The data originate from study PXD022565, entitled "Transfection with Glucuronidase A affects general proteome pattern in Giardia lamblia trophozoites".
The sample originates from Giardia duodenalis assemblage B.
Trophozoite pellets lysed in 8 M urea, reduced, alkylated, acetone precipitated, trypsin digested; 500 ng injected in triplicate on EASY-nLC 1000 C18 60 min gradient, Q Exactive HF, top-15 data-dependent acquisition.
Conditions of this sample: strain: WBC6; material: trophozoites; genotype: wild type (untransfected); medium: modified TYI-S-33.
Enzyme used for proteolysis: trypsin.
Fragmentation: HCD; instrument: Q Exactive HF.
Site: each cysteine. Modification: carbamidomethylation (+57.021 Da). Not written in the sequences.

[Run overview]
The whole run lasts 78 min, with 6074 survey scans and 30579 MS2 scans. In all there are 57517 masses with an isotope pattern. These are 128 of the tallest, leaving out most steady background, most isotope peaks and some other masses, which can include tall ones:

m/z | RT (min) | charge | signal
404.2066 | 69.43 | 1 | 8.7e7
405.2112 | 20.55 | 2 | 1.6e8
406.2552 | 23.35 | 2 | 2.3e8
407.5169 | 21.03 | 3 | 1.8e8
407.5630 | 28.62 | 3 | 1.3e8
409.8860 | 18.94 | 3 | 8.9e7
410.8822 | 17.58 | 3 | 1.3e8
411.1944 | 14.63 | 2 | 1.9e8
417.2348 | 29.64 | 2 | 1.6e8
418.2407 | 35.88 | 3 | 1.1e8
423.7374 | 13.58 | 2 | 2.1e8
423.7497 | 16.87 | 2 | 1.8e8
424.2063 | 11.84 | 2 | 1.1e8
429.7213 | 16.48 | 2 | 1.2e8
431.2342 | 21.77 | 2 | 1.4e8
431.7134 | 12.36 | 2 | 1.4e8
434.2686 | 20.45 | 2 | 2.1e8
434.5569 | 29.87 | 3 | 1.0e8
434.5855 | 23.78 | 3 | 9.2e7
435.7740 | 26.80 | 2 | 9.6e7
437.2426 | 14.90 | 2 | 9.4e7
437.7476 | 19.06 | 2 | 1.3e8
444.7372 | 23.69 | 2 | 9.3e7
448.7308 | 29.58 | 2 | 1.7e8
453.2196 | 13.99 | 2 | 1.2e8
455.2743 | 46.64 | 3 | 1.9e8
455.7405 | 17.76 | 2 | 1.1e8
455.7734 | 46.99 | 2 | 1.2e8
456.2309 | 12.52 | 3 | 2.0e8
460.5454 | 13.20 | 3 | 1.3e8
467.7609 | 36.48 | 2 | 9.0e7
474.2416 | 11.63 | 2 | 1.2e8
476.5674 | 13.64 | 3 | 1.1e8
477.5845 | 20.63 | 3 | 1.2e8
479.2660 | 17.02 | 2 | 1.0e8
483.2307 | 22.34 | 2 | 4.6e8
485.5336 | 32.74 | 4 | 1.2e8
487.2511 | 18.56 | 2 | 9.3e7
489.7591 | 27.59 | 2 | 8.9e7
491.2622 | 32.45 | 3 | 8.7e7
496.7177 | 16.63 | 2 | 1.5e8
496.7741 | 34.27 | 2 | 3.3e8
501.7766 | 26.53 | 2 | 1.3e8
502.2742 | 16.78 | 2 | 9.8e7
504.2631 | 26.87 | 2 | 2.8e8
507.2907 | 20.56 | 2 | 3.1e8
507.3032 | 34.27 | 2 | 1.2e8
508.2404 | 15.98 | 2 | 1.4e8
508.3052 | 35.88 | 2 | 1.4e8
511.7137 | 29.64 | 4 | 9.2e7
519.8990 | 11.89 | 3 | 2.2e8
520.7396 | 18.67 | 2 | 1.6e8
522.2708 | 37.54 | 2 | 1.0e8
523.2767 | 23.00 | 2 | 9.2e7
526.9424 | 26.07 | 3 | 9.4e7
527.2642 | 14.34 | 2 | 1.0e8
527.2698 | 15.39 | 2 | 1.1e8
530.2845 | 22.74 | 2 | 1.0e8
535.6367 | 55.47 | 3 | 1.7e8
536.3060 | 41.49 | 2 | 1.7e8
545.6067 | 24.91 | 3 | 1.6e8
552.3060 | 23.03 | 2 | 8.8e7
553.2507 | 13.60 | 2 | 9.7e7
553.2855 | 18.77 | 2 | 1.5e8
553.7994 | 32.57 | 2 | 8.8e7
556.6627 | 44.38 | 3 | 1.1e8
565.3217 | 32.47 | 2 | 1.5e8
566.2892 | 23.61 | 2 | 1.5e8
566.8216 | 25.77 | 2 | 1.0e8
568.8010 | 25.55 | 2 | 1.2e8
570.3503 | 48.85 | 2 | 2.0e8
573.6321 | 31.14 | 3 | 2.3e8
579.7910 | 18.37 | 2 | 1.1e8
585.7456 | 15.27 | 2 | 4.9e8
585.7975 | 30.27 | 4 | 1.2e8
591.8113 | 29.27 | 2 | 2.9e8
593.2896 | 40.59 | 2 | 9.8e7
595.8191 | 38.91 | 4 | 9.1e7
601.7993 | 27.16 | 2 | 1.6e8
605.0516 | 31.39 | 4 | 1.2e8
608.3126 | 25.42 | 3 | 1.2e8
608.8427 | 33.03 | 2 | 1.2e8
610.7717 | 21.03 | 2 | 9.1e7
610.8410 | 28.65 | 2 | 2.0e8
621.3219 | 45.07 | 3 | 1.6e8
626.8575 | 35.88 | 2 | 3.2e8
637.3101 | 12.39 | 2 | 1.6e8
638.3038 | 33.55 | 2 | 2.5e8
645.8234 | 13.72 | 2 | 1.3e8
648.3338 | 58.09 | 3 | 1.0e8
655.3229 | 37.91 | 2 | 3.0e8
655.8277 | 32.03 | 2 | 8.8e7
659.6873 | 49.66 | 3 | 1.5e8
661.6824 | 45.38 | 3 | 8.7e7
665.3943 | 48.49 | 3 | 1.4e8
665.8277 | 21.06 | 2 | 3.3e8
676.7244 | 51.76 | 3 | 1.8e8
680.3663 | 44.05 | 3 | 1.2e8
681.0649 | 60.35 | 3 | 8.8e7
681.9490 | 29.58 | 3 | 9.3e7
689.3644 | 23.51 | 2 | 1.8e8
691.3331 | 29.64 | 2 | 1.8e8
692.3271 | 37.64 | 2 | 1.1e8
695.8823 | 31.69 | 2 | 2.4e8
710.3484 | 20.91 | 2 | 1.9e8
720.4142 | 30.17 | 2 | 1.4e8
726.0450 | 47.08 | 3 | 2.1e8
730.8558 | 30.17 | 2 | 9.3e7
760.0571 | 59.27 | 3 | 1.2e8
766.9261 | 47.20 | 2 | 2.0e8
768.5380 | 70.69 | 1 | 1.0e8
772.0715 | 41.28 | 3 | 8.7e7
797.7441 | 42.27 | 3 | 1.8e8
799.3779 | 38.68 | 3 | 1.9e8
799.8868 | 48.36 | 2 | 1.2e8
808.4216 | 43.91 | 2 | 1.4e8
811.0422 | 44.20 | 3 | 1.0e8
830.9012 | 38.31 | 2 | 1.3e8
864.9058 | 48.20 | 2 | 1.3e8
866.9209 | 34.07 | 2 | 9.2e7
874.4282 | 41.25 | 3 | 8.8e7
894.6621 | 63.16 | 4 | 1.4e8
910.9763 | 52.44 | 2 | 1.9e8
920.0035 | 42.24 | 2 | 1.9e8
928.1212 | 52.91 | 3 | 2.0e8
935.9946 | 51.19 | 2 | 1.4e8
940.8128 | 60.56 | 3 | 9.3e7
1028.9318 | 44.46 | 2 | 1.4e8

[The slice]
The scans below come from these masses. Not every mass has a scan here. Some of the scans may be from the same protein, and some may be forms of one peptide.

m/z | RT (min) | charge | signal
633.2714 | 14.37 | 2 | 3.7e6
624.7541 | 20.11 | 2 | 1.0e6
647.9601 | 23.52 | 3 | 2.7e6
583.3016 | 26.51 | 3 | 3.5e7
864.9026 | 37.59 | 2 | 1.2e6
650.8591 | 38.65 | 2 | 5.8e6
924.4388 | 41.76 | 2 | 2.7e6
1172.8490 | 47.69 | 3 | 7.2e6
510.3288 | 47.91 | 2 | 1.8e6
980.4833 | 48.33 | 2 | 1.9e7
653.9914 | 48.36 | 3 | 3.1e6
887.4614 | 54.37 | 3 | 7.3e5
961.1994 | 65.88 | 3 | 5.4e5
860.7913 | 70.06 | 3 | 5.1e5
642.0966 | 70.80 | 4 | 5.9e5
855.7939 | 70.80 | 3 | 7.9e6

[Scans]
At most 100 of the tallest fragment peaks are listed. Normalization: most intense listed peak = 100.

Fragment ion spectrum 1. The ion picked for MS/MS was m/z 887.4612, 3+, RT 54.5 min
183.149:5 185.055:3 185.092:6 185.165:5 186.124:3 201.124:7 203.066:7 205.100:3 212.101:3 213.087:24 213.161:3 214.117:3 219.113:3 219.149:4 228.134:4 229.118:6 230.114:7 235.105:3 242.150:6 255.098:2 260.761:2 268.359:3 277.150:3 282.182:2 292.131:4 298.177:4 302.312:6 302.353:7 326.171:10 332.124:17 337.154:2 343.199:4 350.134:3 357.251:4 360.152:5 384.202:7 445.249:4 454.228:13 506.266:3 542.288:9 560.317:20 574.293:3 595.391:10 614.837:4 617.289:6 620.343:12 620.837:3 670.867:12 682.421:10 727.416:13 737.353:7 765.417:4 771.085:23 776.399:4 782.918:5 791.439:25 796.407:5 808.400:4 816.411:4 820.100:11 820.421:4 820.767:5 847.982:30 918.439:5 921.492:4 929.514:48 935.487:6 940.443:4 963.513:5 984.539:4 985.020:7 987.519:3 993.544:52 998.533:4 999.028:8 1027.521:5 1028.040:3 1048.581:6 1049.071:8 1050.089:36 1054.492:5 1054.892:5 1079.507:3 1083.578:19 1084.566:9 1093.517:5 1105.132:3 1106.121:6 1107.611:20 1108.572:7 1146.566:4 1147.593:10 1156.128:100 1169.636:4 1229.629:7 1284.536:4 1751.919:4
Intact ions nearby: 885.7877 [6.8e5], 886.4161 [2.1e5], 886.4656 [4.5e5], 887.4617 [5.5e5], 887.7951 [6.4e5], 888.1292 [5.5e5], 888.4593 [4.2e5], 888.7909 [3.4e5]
Candidates:
- DSFPDIQYLQLTRPPLTDALSNR (99%)
Fragment matches: y5+ = 560.317 | y7+ = 776.399 | y8++ = 445.249 | y10+ = 1083.578 | y10++ = 542.288 | y11++ = 620.343 | y12++ = 670.867 | y13++ = 727.416 | y14++ = 791.439 | y15++ = 847.982 | y16++ = 929.514 | y17++ = 993.544 | y18++ = 1050.089 | y19++ = 1107.611 | y20++ = 1156.128 | y20+++ = 771.085 | b2+ = 203.066 | b3+ = 350.134 | b9+ = 1079.507 | y14-NH3++ = 782.918 | y17-H2O++ = 984.539 | y20-NH3++ = 1147.593 | b2-H2O+ = 185.055 | b3-H2O+ = 332.124 | b17-NH3++ = 985.020 | PD-CO internal = 185.092 | LS internal = 201.124 | PD internal = 213.087 | DI internal = 229.118 | IQ internal = 242.150 | QY internal = 292.131 | PDI internal = 326.171 | QLT internal = 343.199 | PDIQ internal = 454.228 | PDIQY internal = 617.289

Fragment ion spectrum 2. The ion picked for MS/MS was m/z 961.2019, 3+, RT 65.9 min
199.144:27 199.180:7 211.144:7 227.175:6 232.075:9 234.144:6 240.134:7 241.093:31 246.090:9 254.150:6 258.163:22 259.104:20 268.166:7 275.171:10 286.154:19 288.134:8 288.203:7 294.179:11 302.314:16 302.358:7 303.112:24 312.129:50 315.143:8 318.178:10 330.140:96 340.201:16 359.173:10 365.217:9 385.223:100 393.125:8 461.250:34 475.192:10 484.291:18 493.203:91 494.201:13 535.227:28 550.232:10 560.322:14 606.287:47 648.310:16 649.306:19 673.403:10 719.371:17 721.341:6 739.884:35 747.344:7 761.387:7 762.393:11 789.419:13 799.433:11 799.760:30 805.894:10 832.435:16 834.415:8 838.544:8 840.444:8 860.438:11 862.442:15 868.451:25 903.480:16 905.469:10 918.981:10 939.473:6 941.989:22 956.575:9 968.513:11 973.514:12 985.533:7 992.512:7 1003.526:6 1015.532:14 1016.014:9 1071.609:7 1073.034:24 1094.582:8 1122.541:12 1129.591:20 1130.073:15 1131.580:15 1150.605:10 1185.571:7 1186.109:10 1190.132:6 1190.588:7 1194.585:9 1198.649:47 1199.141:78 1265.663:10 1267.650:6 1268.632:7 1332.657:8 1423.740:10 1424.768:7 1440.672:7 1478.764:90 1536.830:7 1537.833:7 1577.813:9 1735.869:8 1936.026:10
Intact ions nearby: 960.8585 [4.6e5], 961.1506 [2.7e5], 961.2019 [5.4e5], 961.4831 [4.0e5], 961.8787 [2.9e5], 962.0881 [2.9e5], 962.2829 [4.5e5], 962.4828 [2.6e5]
Candidates:
- VVWVPPAYGN[Deamidated]FIISAGHDGLLLVWQK at M+1 (50%)
- VVWVPPAYGNFIISAGHDGLLLVWQK at M+2 (40%)
Either deamidation, or the instrument picked a heavier isotope.
Fragment matches for the first candidate: y2+ = 275.171 | y3+ = 461.250 | y4+ = 560.322 | y5+ = 673.403 | y9+ = 1071.609 | y21++ = 1150.605 | y22++ = 1199.141 | b2+ = 199.144 | b3+ = 385.223 | b4+ = 484.291 | b17++ = 905.469 | y22-H2O++ = 1190.132

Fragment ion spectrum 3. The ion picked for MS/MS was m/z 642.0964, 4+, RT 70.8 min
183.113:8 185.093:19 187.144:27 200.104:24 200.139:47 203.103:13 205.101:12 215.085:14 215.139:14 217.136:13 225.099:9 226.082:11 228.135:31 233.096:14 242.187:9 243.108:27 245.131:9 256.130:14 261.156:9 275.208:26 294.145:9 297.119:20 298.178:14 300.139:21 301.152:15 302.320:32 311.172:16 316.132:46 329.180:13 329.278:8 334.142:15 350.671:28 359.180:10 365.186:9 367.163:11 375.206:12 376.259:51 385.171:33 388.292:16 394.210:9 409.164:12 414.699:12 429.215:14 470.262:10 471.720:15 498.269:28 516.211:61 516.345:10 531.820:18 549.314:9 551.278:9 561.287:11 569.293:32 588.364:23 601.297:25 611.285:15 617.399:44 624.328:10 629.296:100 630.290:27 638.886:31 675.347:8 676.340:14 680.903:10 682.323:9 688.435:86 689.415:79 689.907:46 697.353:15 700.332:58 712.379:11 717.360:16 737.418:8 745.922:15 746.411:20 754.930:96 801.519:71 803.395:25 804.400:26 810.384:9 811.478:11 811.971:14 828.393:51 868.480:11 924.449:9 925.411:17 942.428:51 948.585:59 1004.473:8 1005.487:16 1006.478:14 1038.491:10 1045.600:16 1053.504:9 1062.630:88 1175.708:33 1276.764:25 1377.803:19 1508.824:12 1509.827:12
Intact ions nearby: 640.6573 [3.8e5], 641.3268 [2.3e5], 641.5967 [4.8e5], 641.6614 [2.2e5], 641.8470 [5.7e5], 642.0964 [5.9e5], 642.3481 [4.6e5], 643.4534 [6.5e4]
Candidates:
- MPASEIAQNIMTTLNFLATQLKK at M+2 (95%)
Fragment matches: y2+ = 275.208 | y3+ = 388.292 | y4+ = 516.345 | y5+ = 617.399 | y6+ = 688.435 | y7+ = 801.519 | y8+ = 948.585 | y9+ = 1062.630 | y9++ = 531.820 | y10+ = 1175.708 | y10++ = 588.364 | y11+ = 1276.764 | y11++ = 638.886 | y12+ = 1377.803 | y12++ = 689.415 | y13++ = 754.930 | y14++ = 811.478 | y15++ = 868.480 | b3+ = 300.139 | b5+ = 516.211 | b6+ = 629.296 | b7+ = 700.332 | b8+ = 828.393 | b9+ = 942.428 | y9-NH3+ = 1045.600 | y12-NH3++ = 680.903 | y13-H2O++ = 745.922 | y13-NH3++ = 746.411 | b6-H2O+ = 611.285 | b7-H2O+ = 682.323 | b8-H2O+ = 810.384 | b9-NH3+ = 925.411 | b10-NH3+ = 1038.491 | TT-H2O internal = 185.093 | TL-CO internal = 187.144 | AQ internal = 200.104 | NI-CO internal = 200.139 | TT internal = 203.103 | MT-CO internal = 205.101 | MT-H2O internal = 215.085 | TL internal = 215.139 | IM-CO internal = 217.136 | NI internal = 228.135 | MT internal = 233.096 | LK internal = 242.187 | QN internal = 243.108 | IM internal = 245.131 | PAS internal = 256.130 | ATQ internal = 301.152 | TLN-H2O internal = 311.172 | MTT-H2O internal = 316.132 | TLN internal = 329.180 | MTT internal = 334.142 | LNF internal = 375.206 | PASE internal = 385.171 | PASEIA internal = 569.293

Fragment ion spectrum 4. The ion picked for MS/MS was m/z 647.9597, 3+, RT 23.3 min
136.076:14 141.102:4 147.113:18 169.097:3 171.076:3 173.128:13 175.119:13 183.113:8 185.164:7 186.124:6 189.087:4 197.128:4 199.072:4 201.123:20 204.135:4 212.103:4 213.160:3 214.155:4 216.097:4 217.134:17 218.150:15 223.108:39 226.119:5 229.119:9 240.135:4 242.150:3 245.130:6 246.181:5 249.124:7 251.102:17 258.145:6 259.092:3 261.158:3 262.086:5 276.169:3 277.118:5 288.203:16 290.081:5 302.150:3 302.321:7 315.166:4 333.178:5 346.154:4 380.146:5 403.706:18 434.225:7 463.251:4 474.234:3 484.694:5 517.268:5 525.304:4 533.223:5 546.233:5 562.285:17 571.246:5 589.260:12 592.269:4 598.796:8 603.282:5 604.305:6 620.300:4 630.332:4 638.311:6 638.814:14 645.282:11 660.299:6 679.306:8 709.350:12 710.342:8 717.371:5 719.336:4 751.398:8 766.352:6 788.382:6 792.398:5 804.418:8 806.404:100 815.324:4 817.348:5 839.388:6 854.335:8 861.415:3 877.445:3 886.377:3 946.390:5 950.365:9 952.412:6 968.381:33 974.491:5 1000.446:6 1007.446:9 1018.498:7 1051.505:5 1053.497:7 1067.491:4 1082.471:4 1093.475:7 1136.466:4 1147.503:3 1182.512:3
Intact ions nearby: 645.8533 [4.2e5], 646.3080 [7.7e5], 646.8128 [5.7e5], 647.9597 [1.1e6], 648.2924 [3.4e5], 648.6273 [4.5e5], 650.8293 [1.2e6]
Candidates:
- SYEECGKNPAPFGATDAK (99%)
Fragment matches: y1+ = 147.113 | y2+ = 218.150 | y3+ = 333.178 | y4+ = 434.225 | y6+ = 562.285 | y7+ = 709.350 | y8+ = 806.404 | y8++ = 403.706 | y9+ = 877.445 | y10+ = 974.491 | b2+ = 251.102 | b3+ = 380.146 | b7+ = 854.335 | b8+ = 968.381 | b8++ = 484.694 | b9++ = 533.223 | b10+ = 1136.466 | y2-NH3+ = 201.123 | y3-H2O+ = 315.166 | b8-H2O+ = 950.365 | a2+ = 223.108 | PA-CO internal = 141.102 | PA internal = 169.097 | GK internal = 186.124 | NP internal = 212.103 | PF-CO internal = 217.134 | PF internal = 245.130 | EE internal = 259.092 | EC-CO internal = 262.086 | EC internal = 290.081 | PFG internal = 302.150 | CGK internal = 346.154 | PFGAT internal = 474.234 | PFGATD internal = 589.260 | immonium Y = 136.076

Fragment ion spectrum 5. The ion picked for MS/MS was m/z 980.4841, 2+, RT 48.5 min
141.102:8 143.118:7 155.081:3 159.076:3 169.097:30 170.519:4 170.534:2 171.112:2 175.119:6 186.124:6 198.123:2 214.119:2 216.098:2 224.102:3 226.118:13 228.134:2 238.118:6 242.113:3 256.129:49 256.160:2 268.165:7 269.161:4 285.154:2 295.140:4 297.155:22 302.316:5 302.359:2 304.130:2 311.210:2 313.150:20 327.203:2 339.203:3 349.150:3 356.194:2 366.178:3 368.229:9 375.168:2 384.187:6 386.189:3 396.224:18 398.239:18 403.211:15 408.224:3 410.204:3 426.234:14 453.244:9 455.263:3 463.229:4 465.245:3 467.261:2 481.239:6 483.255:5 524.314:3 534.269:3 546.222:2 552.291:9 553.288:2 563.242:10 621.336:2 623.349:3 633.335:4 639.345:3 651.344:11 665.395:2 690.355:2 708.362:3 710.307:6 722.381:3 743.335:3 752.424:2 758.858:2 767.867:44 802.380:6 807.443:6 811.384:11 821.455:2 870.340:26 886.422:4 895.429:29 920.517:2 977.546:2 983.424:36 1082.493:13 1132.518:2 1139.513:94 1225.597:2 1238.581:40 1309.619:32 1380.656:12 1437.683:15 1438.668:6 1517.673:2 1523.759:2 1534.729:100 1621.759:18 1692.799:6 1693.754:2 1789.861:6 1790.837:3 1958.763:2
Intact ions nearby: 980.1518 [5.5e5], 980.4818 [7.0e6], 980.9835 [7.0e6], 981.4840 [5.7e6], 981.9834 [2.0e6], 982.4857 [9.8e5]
Candidates:
- GIPASPGAAVGVICFCPMR (99%)
Fragment matches: y1+ = 175.119 | y3+ = 403.211 | y4+ = 563.242 | y5+ = 710.307 | y6+ = 870.340 | y7+ = 983.424 | y8+ = 1082.493 | y9+ = 1139.513 | y10+ = 1238.581 | y11+ = 1309.619 | y12+ = 1380.656 | y13+ = 1437.683 | y14+ = 1534.729 | y14++ = 767.867 | y15+ = 1621.759 | y15++ = 811.384 | y16+ = 1692.799 | y17+ = 1789.861 | y17++ = 895.429 | b2+ = 171.112 | b3+ = 268.165 | b4+ = 339.203 | b5+ = 426.234 | b8+ = 651.344 | b9+ = 722.381 | b10+ = 821.455 | b12+ = 977.546 | y3-NH3+ = 386.189 | y15-H2O++ = 802.380 | y17-H2O++ = 886.422 | b5-H2O+ = 408.224 | b8-H2O+ = 633.335 | a2+ = 143.118 | a4+ = 311.210 | a5+ = 398.239 | a8+ = 623.349 | PA-CO internal = 141.102 | PG internal = 155.081 | AS internal = 159.076 | PA internal = 169.097 | SPG-H2O internal = 224.102 | PGA internal = 226.118 | AVG internal = 228.134 | PAS-H2O internal = 238.118 | SPG internal = 242.113 | PAS internal = 256.129 | PGAA internal = 297.155 | ASPG internal = 313.150 | AVGV internal = 327.203 | PGAAV internal = 396.224 | PASPG internal = 410.204 | PGAAVG internal = 453.244 | PASPGA internal = 481.239

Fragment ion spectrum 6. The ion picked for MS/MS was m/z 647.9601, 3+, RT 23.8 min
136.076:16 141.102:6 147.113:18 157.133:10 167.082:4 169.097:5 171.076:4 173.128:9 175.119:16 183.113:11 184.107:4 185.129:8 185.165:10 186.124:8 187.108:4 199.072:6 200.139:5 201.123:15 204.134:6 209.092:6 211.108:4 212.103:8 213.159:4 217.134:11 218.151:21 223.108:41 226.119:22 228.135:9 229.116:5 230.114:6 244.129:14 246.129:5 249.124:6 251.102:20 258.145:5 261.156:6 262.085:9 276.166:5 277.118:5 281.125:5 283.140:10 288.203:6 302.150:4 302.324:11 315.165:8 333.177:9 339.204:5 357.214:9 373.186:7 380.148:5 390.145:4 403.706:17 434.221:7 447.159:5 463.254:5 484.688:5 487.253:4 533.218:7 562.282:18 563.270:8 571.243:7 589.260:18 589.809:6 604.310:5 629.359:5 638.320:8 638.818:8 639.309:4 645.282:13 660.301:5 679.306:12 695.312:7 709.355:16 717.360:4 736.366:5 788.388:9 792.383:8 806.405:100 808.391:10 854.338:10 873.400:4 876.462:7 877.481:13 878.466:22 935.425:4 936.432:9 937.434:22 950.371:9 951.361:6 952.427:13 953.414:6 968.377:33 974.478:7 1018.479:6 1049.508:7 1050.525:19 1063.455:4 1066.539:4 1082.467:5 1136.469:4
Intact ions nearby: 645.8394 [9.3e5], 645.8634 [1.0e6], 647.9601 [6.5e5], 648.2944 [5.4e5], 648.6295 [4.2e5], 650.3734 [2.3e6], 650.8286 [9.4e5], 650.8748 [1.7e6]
Same precursor as scan 4 and at about the same time. Shared peaks include that scan's y1+, y2+, y3+, y4+, y6+, y7+, y8+ and y8++.
Candidates:
- SYEECGKNPAPFGATDAK (99%)
Fragment matches: y1+ = 147.113 | y2+ = 218.151 | y3+ = 333.177 | y4+ = 434.221 | y6+ = 562.282 | y7+ = 709.355 | y8+ = 806.405 | y8++ = 403.706 | b2+ = 251.102 | b3+ = 380.148 | b7+ = 854.338 | b8+ = 968.377 | b8++ = 484.688 | b9++ = 533.218 | b10+ = 1136.469 | y2-H2O+ = 200.139 | y2-NH3+ = 201.123 | y3-H2O+ = 315.165 | y5-H2O+ = 487.253 | y5-H2O++ = 244.129 | y8-H2O+ = 788.388 | b8-H2O+ = 950.371 | b8-NH3+ = 951.361 | a2+ = 223.108 | PA-CO internal = 141.102 | PA internal = 169.097 | NP-CO internal = 184.107 | GK internal = 186.124 | NP internal = 212.103 | GAT internal = 230.114 | NPA internal = 283.140 | PFG internal = 302.150 | APFG internal = 373.186 | PFGATD internal = 589.260 | immonium Y = 136.076

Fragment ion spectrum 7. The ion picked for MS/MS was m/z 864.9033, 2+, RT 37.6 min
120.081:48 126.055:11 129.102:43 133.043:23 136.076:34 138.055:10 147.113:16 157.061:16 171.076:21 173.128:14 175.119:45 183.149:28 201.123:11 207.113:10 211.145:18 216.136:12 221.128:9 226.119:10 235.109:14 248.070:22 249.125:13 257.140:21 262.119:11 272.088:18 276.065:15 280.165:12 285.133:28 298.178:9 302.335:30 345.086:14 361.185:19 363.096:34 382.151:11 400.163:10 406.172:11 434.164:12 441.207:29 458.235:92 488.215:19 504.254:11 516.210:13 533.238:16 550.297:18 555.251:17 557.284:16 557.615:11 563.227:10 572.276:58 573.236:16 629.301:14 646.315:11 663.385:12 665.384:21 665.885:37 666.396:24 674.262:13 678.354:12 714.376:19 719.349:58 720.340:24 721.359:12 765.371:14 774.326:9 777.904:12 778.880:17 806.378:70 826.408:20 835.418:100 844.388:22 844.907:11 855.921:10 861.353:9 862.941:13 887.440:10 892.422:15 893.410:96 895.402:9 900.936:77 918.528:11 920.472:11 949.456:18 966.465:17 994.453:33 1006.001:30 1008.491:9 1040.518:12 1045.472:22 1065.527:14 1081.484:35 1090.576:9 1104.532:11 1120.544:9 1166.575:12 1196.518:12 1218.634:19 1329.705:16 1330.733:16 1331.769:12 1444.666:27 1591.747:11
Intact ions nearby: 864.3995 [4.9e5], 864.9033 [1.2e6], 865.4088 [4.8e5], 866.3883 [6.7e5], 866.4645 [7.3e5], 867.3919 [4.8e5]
Candidates:
- HFDYTVFVTDQNSR (99%)
Fragment matches: y1+ = 175.119 | y4+ = 504.254 | y6+ = 720.340 | y8+ = 966.465 | y9+ = 1065.527 | y10+ = 1166.575 | y12+ = 1444.666 | y13+ = 1591.747 | b2+ = 285.133 | b3+ = 400.163 | b4+ = 563.227 | y8-NH3+ = 949.456 | b3-H2O+ = 382.151 | a2+ = 257.140 | immonium F = 120.081 | immonium Y = 136.076

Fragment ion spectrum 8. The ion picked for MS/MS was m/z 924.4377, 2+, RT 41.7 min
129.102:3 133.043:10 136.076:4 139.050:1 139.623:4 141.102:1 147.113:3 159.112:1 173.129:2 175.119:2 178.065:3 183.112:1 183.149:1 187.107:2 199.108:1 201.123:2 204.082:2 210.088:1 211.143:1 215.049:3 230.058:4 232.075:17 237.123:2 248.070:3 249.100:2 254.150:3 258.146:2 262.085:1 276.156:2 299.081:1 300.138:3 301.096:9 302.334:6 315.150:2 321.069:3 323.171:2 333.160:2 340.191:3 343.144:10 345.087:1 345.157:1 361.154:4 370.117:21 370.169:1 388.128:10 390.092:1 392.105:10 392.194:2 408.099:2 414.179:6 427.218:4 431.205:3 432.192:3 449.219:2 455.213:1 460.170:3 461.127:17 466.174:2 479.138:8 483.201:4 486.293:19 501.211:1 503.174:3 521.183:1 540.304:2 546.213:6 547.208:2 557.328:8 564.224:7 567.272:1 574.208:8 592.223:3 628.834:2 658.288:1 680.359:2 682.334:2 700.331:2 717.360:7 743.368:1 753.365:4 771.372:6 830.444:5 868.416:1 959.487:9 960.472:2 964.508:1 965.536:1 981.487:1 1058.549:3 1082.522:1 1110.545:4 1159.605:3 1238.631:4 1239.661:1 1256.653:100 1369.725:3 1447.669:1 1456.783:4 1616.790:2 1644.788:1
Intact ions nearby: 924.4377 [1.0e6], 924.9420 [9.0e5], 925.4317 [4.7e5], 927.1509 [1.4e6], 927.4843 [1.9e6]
Candidates:
- ACCSIPTVELCAPLEK (99%)
Fragment matches: y1+ = 147.113 | y2+ = 276.156 | y4+ = 486.293 | y5+ = 557.328 | y6+ = 717.360 | y7+ = 830.444 | y8+ = 959.487 | y9+ = 1058.549 | y10+ = 1159.605 | y11+ = 1256.653 | y11++ = 628.834 | y12+ = 1369.725 | y13+ = 1456.783 | y14+ = 1616.790 | b2+ = 232.075 | b3+ = 392.105 | b4+ = 479.138 | b5+ = 592.223 | y1-H2O+ = 129.102 | y2-H2O+ = 258.146 | y5-NH3+ = 540.304 | y6-NH3+ = 700.331 | y11-H2O+ = 1238.631 | b4-H2O+ = 461.127 | b5-H2O+ = 574.208 | a2+ = 204.082 | a5+ = 564.224 | SI-CO internal = 173.129 | SI-H2O internal = 183.112 | IP-CO internal = 183.149 | PT internal = 199.108 | SI internal = 201.123 | IP internal = 211.143 | CS-H2O internal = 230.058 | CS internal = 248.070 | CC internal = 321.069 | CSI-H2O internal = 343.144 | LCA internal = 345.157 | CSI internal = 361.154 | CCS-H2O internal = 390.092 | CCS internal = 408.099 | PTVE internal = 427.218 | CCSI internal = 521.183 | immonium C(cam) = 133.043

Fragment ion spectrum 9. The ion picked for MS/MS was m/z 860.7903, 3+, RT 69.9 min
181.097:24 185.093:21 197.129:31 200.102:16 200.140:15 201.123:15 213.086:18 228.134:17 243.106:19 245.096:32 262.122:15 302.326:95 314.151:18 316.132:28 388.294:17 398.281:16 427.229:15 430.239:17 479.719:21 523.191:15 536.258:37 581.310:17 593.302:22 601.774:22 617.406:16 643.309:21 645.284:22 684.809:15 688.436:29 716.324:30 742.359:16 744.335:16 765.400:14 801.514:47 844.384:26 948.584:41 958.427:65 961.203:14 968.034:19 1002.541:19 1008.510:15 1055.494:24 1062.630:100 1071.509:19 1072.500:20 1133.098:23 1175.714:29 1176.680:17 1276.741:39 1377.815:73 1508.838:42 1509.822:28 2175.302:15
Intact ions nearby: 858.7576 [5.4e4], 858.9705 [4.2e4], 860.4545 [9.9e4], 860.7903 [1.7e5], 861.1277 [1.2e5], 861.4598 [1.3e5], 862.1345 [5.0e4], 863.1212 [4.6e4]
Candidates:
- M[Oxidation]PASEIAQNIMTTLNFLATQLKK at M+1 (98%)
Fragment matches: y3+ = 388.294 | y5+ = 617.406 | y6+ = 688.436 | y7+ = 801.514 | y8+ = 948.584 | y9+ = 1062.630 | y10+ = 1175.714 | y11+ = 1276.741 | y12+ = 1377.815 | y13+ = 1508.838 | y17++ = 968.034 | b2+ = 245.096 | b3+ = 316.132 | b6+ = 645.284 | b7+ = 716.324 | b8+ = 844.384 | b9+ = 958.427 | b10+ = 1071.509 | b2-CH4SO+ = 181.097 | AQ internal = 200.102 | NI-CO internal = 200.140 | NI internal = 228.134 | QN internal = 243.106 | IAQN internal = 427.229

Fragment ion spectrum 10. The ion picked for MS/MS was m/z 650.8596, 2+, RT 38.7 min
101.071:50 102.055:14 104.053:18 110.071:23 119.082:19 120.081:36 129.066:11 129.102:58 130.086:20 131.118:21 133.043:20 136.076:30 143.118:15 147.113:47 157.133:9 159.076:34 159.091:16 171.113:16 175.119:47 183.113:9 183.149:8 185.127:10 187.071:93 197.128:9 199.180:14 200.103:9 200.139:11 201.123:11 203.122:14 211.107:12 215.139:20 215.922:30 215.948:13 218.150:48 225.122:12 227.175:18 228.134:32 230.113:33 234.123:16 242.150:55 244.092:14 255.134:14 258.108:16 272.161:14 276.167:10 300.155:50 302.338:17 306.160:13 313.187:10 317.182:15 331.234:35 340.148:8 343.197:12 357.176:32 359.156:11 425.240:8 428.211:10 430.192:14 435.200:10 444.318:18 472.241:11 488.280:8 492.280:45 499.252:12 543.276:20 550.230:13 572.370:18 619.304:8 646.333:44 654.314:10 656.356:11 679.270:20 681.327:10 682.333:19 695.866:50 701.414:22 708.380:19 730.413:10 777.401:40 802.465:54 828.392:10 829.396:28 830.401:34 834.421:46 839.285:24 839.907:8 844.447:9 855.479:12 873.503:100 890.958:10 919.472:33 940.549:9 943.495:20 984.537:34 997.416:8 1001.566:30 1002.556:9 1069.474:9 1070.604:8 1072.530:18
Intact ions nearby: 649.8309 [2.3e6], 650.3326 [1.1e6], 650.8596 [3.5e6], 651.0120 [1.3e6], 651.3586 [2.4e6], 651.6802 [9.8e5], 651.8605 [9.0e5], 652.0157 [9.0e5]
Candidates:
- DALQATEQIIAK (99%)
Fragment matches: y1+ = 147.113 | y2+ = 218.150 | y3+ = 331.234 | y4+ = 444.318 | y6+ = 701.414 | y7+ = 802.465 | y8+ = 873.503 | y9+ = 1001.566 | b2+ = 187.071 | b3+ = 300.155 | b4+ = 428.211 | b5+ = 499.252 | y1-H2O+ = 129.102 | y1-NH3+ = 130.086 | y2-H2O+ = 200.139 | y2-NH3+ = 201.123 | y9-NH3+ = 984.537 | y9-H2O++ = 492.280 | a2+ = 159.076 | a3+ = 272.161 | ALQ internal = 313.187 | TEQ internal = 359.156 | QATE internal = 430.192 | TEQI internal = 472.241 | immonium Q = 101.071 | immonium E = 102.055

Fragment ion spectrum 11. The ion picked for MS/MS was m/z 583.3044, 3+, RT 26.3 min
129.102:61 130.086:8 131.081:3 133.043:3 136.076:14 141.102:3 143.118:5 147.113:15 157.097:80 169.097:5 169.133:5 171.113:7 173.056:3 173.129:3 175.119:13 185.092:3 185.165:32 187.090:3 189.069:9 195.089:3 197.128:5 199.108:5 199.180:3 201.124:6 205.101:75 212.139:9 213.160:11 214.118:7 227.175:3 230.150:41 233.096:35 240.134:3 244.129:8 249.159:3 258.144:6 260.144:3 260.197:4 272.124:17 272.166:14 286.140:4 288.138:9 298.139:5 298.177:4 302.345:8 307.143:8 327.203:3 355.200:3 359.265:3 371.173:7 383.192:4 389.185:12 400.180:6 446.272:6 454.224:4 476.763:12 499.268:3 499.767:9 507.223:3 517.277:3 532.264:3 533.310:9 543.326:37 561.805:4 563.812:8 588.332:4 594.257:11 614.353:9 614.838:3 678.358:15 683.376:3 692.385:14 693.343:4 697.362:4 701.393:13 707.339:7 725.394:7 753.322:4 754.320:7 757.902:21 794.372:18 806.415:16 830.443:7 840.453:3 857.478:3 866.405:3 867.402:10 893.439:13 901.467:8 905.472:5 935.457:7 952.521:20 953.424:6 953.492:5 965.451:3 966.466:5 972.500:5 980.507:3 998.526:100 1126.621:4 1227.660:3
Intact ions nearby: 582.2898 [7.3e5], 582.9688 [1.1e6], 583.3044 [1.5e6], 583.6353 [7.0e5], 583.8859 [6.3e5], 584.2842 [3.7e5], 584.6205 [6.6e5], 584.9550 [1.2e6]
Candidates: unidentified
Some peaks fit a peptide that may have been co-isolated: TMMGVTKPAESAPGTIR/3 at m/z 582.97, with y1+ = 175.119 | b2+ = 233.096 | y4+ = 446.272 | y5+ = 543.326 | y7+ = 701.393 | y8+ = 830.443 | y10+ = 998.526 | y11+ = 1126.621

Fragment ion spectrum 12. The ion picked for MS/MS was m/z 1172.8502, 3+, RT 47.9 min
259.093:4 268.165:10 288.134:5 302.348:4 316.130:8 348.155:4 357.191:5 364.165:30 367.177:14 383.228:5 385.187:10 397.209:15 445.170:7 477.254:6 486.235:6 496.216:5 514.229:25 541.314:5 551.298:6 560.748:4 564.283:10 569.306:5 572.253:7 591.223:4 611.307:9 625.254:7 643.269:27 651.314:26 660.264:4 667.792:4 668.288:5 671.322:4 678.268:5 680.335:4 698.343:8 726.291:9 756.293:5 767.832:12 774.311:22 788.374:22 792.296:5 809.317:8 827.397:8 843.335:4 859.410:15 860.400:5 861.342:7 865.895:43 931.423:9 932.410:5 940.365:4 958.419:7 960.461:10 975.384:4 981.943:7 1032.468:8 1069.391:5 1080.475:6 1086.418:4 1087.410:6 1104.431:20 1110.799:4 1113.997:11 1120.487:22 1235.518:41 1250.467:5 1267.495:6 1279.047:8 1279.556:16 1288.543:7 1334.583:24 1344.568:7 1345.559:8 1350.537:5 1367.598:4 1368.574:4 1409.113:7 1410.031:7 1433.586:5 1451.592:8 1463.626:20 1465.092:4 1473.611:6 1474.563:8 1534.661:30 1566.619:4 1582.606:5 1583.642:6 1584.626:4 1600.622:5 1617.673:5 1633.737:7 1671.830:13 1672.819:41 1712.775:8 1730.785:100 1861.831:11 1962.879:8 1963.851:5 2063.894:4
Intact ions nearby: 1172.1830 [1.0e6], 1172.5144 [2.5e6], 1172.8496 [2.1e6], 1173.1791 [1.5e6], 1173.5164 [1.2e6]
Candidates:
- LAPTWEEMSNEYTTMPVAEVDCTAHSSICGK at M+2 (99%)
Fragment matches: y3+ = 364.165 | y4+ = 477.254 | y5+ = 564.283 | y6+ = 651.314 | y7+ = 788.374 | y8+ = 859.410 | y9+ = 960.461 | y10+ = 1120.487 | y10++ = 560.748 | y11+ = 1235.518 | y12+ = 1334.583 | y12++ = 667.792 | y13+ = 1463.626 | y14+ = 1534.661 | y14++ = 767.832 | y15+ = 1633.737 | y16+ = 1730.785 | y16++ = 865.895 | y17+ = 1861.831 | y17++ = 931.423 | y18+ = 1962.879 | y18++ = 981.943 | y19+ = 2063.894 | y19++ = 1032.468 | y20++ = 1113.997 | y23++ = 1279.047 | y24++ = 1344.568 | y25++ = 1409.113 | y26++ = 1473.611 | b4+ = 383.228 | b5+ = 569.306 | b6+ = 698.343 | b7+ = 827.397 | b8+ = 958.419 | b11+ = 1288.543 | b12+ = 1451.592 | y16-H2O+ = 1712.775 | y26-NH3++ = 1465.092 | b5-H2O+ = 551.298 | b6-H2O+ = 680.335 | b12-H2O+ = 1433.586 | b17-NH3+ = 1963.851 | a5+ = 541.314 | EE internal = 259.093 | PVA internal = 268.165 | TW internal = 288.134 | WE internal = 316.130 | PTW-H2O internal = 367.177 | PTW internal = 385.187 | PVAE internal = 397.209 | WEE internal = 445.170 | PTWE internal = 514.229 | PVAEVD internal = 611.307 | PTWEE internal = 643.269 | PTWEEM internal = 774.311 | y12++ isotope = 668.288 | y23++ isotope = 1279.556

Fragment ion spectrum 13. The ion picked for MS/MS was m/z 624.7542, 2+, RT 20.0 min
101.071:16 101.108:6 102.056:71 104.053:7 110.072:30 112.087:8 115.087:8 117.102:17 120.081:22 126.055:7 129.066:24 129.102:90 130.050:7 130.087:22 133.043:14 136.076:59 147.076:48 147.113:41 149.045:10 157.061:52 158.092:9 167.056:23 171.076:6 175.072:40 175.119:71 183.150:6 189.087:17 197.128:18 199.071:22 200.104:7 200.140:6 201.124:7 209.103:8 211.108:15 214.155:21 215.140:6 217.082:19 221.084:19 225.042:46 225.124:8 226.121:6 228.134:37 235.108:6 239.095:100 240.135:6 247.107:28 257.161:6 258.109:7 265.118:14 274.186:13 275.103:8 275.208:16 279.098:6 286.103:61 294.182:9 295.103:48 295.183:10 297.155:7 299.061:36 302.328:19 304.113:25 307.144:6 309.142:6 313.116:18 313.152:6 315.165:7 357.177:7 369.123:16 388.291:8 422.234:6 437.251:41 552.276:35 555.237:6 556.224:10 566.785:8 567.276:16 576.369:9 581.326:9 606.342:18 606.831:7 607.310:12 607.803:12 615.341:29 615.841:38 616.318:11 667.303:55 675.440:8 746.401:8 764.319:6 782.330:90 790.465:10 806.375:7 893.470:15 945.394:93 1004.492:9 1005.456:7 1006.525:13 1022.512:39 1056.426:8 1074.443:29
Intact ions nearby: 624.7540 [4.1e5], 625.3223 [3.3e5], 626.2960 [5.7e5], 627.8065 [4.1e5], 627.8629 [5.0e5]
Candidates:
- SSEYDDDYVR (99%)
Fragment matches: y1+ = 175.119 | y2+ = 274.186 | y3+ = 437.251 | y4+ = 552.276 | y5+ = 667.303 | y6+ = 782.330 | y7+ = 945.394 | y8+ = 1074.443 | b2+ = 175.072 | b3+ = 304.113 | y1-NH3+ = 158.092 | y2-NH3+ = 257.161 | y6-H2O+ = 764.319 | y8-H2O+ = 1056.426 | b2-H2O+ = 157.061 | b3-H2O+ = 286.103 | a2+ = 147.076 | immonium E = 102.056 | immonium R-NH3 = 112.087 | immonium Y = 136.076
Probably mixed in: VQEFENDLKK/2 at m/z 625.32, with y1+ = 147.113 | b2+ = 228.134 | y2+ = 275.208 | b3+ = 357.177 | y3+ = 388.291 | y6+ = 746.401 | y7+ = 893.470 | y8+ = 1022.512

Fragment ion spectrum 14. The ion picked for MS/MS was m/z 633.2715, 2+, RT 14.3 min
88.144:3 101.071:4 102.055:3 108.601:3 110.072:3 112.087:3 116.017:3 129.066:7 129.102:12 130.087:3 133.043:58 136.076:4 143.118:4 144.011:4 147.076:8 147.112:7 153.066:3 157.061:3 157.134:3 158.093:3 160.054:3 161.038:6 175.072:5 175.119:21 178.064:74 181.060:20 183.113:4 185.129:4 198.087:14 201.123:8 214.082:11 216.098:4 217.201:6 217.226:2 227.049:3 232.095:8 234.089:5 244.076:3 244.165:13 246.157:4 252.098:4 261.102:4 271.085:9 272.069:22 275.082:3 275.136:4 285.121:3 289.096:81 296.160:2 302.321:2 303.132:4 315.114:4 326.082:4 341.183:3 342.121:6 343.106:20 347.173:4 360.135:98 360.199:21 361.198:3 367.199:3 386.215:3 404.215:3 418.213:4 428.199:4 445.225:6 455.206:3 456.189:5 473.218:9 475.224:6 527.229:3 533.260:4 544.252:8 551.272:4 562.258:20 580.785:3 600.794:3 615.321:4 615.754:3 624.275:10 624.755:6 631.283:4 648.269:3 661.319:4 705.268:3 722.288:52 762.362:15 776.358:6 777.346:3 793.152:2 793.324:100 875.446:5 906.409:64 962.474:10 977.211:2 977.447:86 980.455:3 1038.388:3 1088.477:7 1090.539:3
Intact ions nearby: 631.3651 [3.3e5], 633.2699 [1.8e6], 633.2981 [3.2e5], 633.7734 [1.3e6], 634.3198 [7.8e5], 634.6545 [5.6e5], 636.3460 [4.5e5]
Candidates:
- CQALACSDNAR (99%)
Fragment matches: y1+ = 175.119 | y2+ = 246.157 | y3+ = 360.199 | y4+ = 475.224 | y5+ = 562.258 | y6+ = 722.288 | y7+ = 793.324 | y8+ = 906.409 | y9+ = 977.447 | b2+ = 289.096 | b3+ = 360.135 | b4+ = 473.218 | b5+ = 544.252 | y1-NH3+ = 158.093 | y6-NH3+ = 705.268 | y10-NH3+ = 1088.477 | b2-H2O+ = 271.085 | b2-NH3+ = 272.069 | b3-H2O+ = 342.121 | b3-NH3+ = 343.106 | b4-H2O+ = 455.206 | b4-NH3+ = 456.189 | b5-NH3+ = 527.229 | a1+ = 133.043 | a2+ = 261.102 | a4+ = 445.225 | prec-NH3++ = 624.755 | AL-CO internal = 157.134 | AL internal = 185.129 | immonium Q = 101.071 | immonium R-NH3 = 112.087
Probably mixed in: SSGASLTQEQEK/2 at m/z 632.81, with y1+ = 147.112 | b2+ = 175.072 | b4+ = 303.132 | y3+ = 404.215 | y4+ = 533.260 | y5+ = 661.319 | y6+ = 762.362 | y7+ = 875.446 | y8+ = 962.474 | y10+ = 1090.539

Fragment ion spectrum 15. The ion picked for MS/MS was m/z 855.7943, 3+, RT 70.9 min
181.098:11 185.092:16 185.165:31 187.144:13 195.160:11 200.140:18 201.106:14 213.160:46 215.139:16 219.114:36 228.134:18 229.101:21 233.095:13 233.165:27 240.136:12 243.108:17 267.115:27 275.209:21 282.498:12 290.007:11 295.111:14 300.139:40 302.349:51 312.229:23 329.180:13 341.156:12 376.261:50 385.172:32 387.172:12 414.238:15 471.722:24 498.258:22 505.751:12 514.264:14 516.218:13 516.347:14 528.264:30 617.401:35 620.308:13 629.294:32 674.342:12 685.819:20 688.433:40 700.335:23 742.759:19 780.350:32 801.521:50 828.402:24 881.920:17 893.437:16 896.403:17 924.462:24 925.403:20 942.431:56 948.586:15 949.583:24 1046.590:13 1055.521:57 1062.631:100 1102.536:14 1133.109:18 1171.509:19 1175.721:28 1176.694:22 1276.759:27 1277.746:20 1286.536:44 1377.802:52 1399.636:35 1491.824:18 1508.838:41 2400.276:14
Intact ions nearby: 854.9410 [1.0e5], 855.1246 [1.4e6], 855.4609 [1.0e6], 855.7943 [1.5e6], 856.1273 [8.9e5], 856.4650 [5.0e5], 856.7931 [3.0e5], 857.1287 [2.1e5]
Candidates:
- MPASEIAQNIMTTLNFLATQLKK at M+2 (80%)
- PMASEIAQNIMTTLNFLATQLKK at M+2 (20%)
The order of two neighbouring residues is in doubt.
Fragment matches for the first candidate: y2+ = 275.209 | y4+ = 516.347 | y5+ = 617.401 | y6+ = 688.433 | y7+ = 801.521 | y8+ = 948.586 | y9+ = 1062.631 | y10+ = 1175.721 | y11+ = 1276.759 | y12+ = 1377.802 | y13+ = 1508.838 | b2+ = 229.101 | b3+ = 300.139 | b4+ = 387.172 | b5+ = 516.218 | b6+ = 629.294 | b7+ = 700.335 | b8+ = 828.402 | b9+ = 942.431 | b10+ = 1055.521 | y13-NH3+ = 1491.824 | b9-NH3+ = 925.403 | b22-NH3+ = 2400.276 | a2+ = 201.106 | TL-CO internal = 187.144 | NI-CO internal = 200.140 | TL internal = 215.139 | NI internal = 228.134 | MT internal = 233.095 | QN internal = 243.108 | TLN internal = 329.180 | PASE internal = 385.172 | LATQ internal = 414.238 | PASEI internal = 498.258 | y8+ isotope = 949.583

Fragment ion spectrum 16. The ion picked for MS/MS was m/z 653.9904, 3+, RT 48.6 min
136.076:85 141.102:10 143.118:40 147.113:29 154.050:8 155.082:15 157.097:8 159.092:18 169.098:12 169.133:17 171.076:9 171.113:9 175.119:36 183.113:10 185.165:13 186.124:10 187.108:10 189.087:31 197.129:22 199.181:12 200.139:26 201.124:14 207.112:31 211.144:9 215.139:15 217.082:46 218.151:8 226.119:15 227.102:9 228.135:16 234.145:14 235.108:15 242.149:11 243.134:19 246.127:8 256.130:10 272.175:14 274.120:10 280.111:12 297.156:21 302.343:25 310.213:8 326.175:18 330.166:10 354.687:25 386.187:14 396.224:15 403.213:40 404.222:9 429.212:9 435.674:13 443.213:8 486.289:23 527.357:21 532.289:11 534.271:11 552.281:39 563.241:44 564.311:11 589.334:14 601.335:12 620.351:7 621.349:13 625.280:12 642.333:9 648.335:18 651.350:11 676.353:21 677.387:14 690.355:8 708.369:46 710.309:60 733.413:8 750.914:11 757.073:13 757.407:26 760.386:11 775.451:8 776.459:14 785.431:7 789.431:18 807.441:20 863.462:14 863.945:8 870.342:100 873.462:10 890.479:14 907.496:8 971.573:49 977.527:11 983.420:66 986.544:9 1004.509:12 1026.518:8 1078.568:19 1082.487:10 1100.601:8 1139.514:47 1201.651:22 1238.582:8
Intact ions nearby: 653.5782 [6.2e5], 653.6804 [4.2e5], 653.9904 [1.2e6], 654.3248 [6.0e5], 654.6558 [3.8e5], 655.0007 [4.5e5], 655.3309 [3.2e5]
Same neutral mass as scan 5, in a different charge state and at about the same time. Shared peaks include that scan's y3+, y4+, y5+, y6+, y7+, y8+, y9+ and y10+.
Candidates:
- GIPASPGAAVGVICFCPMR (99%)
Fragment matches: y1+ = 175.119 | y3+ = 403.213 | y4+ = 563.241 | y5+ = 710.309 | y6+ = 870.342 | y6++ = 435.674 | y7+ = 983.420 | y8+ = 1082.487 | y9+ = 1139.514 | y10+ = 1238.582 | b2+ = 171.113 | b8+ = 651.350 | b12+ = 977.527 | y3-NH3+ = 386.187 | a2+ = 143.118 | PGA internal = 226.119 | AVG internal = 228.135 | AAV internal = 242.149 | PAS internal = 256.130 | PGAA internal = 297.156 | PGAAV internal = 396.224

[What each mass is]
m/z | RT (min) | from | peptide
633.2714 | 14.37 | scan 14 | CQALACSDNAR
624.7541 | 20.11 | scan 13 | SSEYDDDYVR
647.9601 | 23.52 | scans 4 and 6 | SYEECGKNPAPFGATDAK
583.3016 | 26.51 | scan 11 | unlabelled
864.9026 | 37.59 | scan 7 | HFDYTVFVTDQNSR
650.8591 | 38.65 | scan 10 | DALQATEQIIAK
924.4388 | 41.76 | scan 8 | ACCSIPTVELCAPLEK
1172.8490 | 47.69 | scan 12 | LAPTWEEMSNEYTTMPVAEVDCTAHSSICGK at M+2
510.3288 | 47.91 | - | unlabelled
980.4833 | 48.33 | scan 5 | GIPASPGAAVGVICFCPMR
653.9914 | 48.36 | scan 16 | GIPASPGAAVGVICFCPMR
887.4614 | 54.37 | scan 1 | DSFPDIQYLQLTRPPLTDALSNR
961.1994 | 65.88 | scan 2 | VVWVPPAYGN[Deamidated]FIISAGHDGLLLVWQK at M+1 (uncertain)
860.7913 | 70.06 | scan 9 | M[Oxidation]PASEIAQNIMTTLNFLATQLKK at M+1
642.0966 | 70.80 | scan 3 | MPASEIAQNIMTTLNFLATQLKK at M+2
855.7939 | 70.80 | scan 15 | MPASEIAQNIMTTLNFLATQLKK at M+2 (uncertain)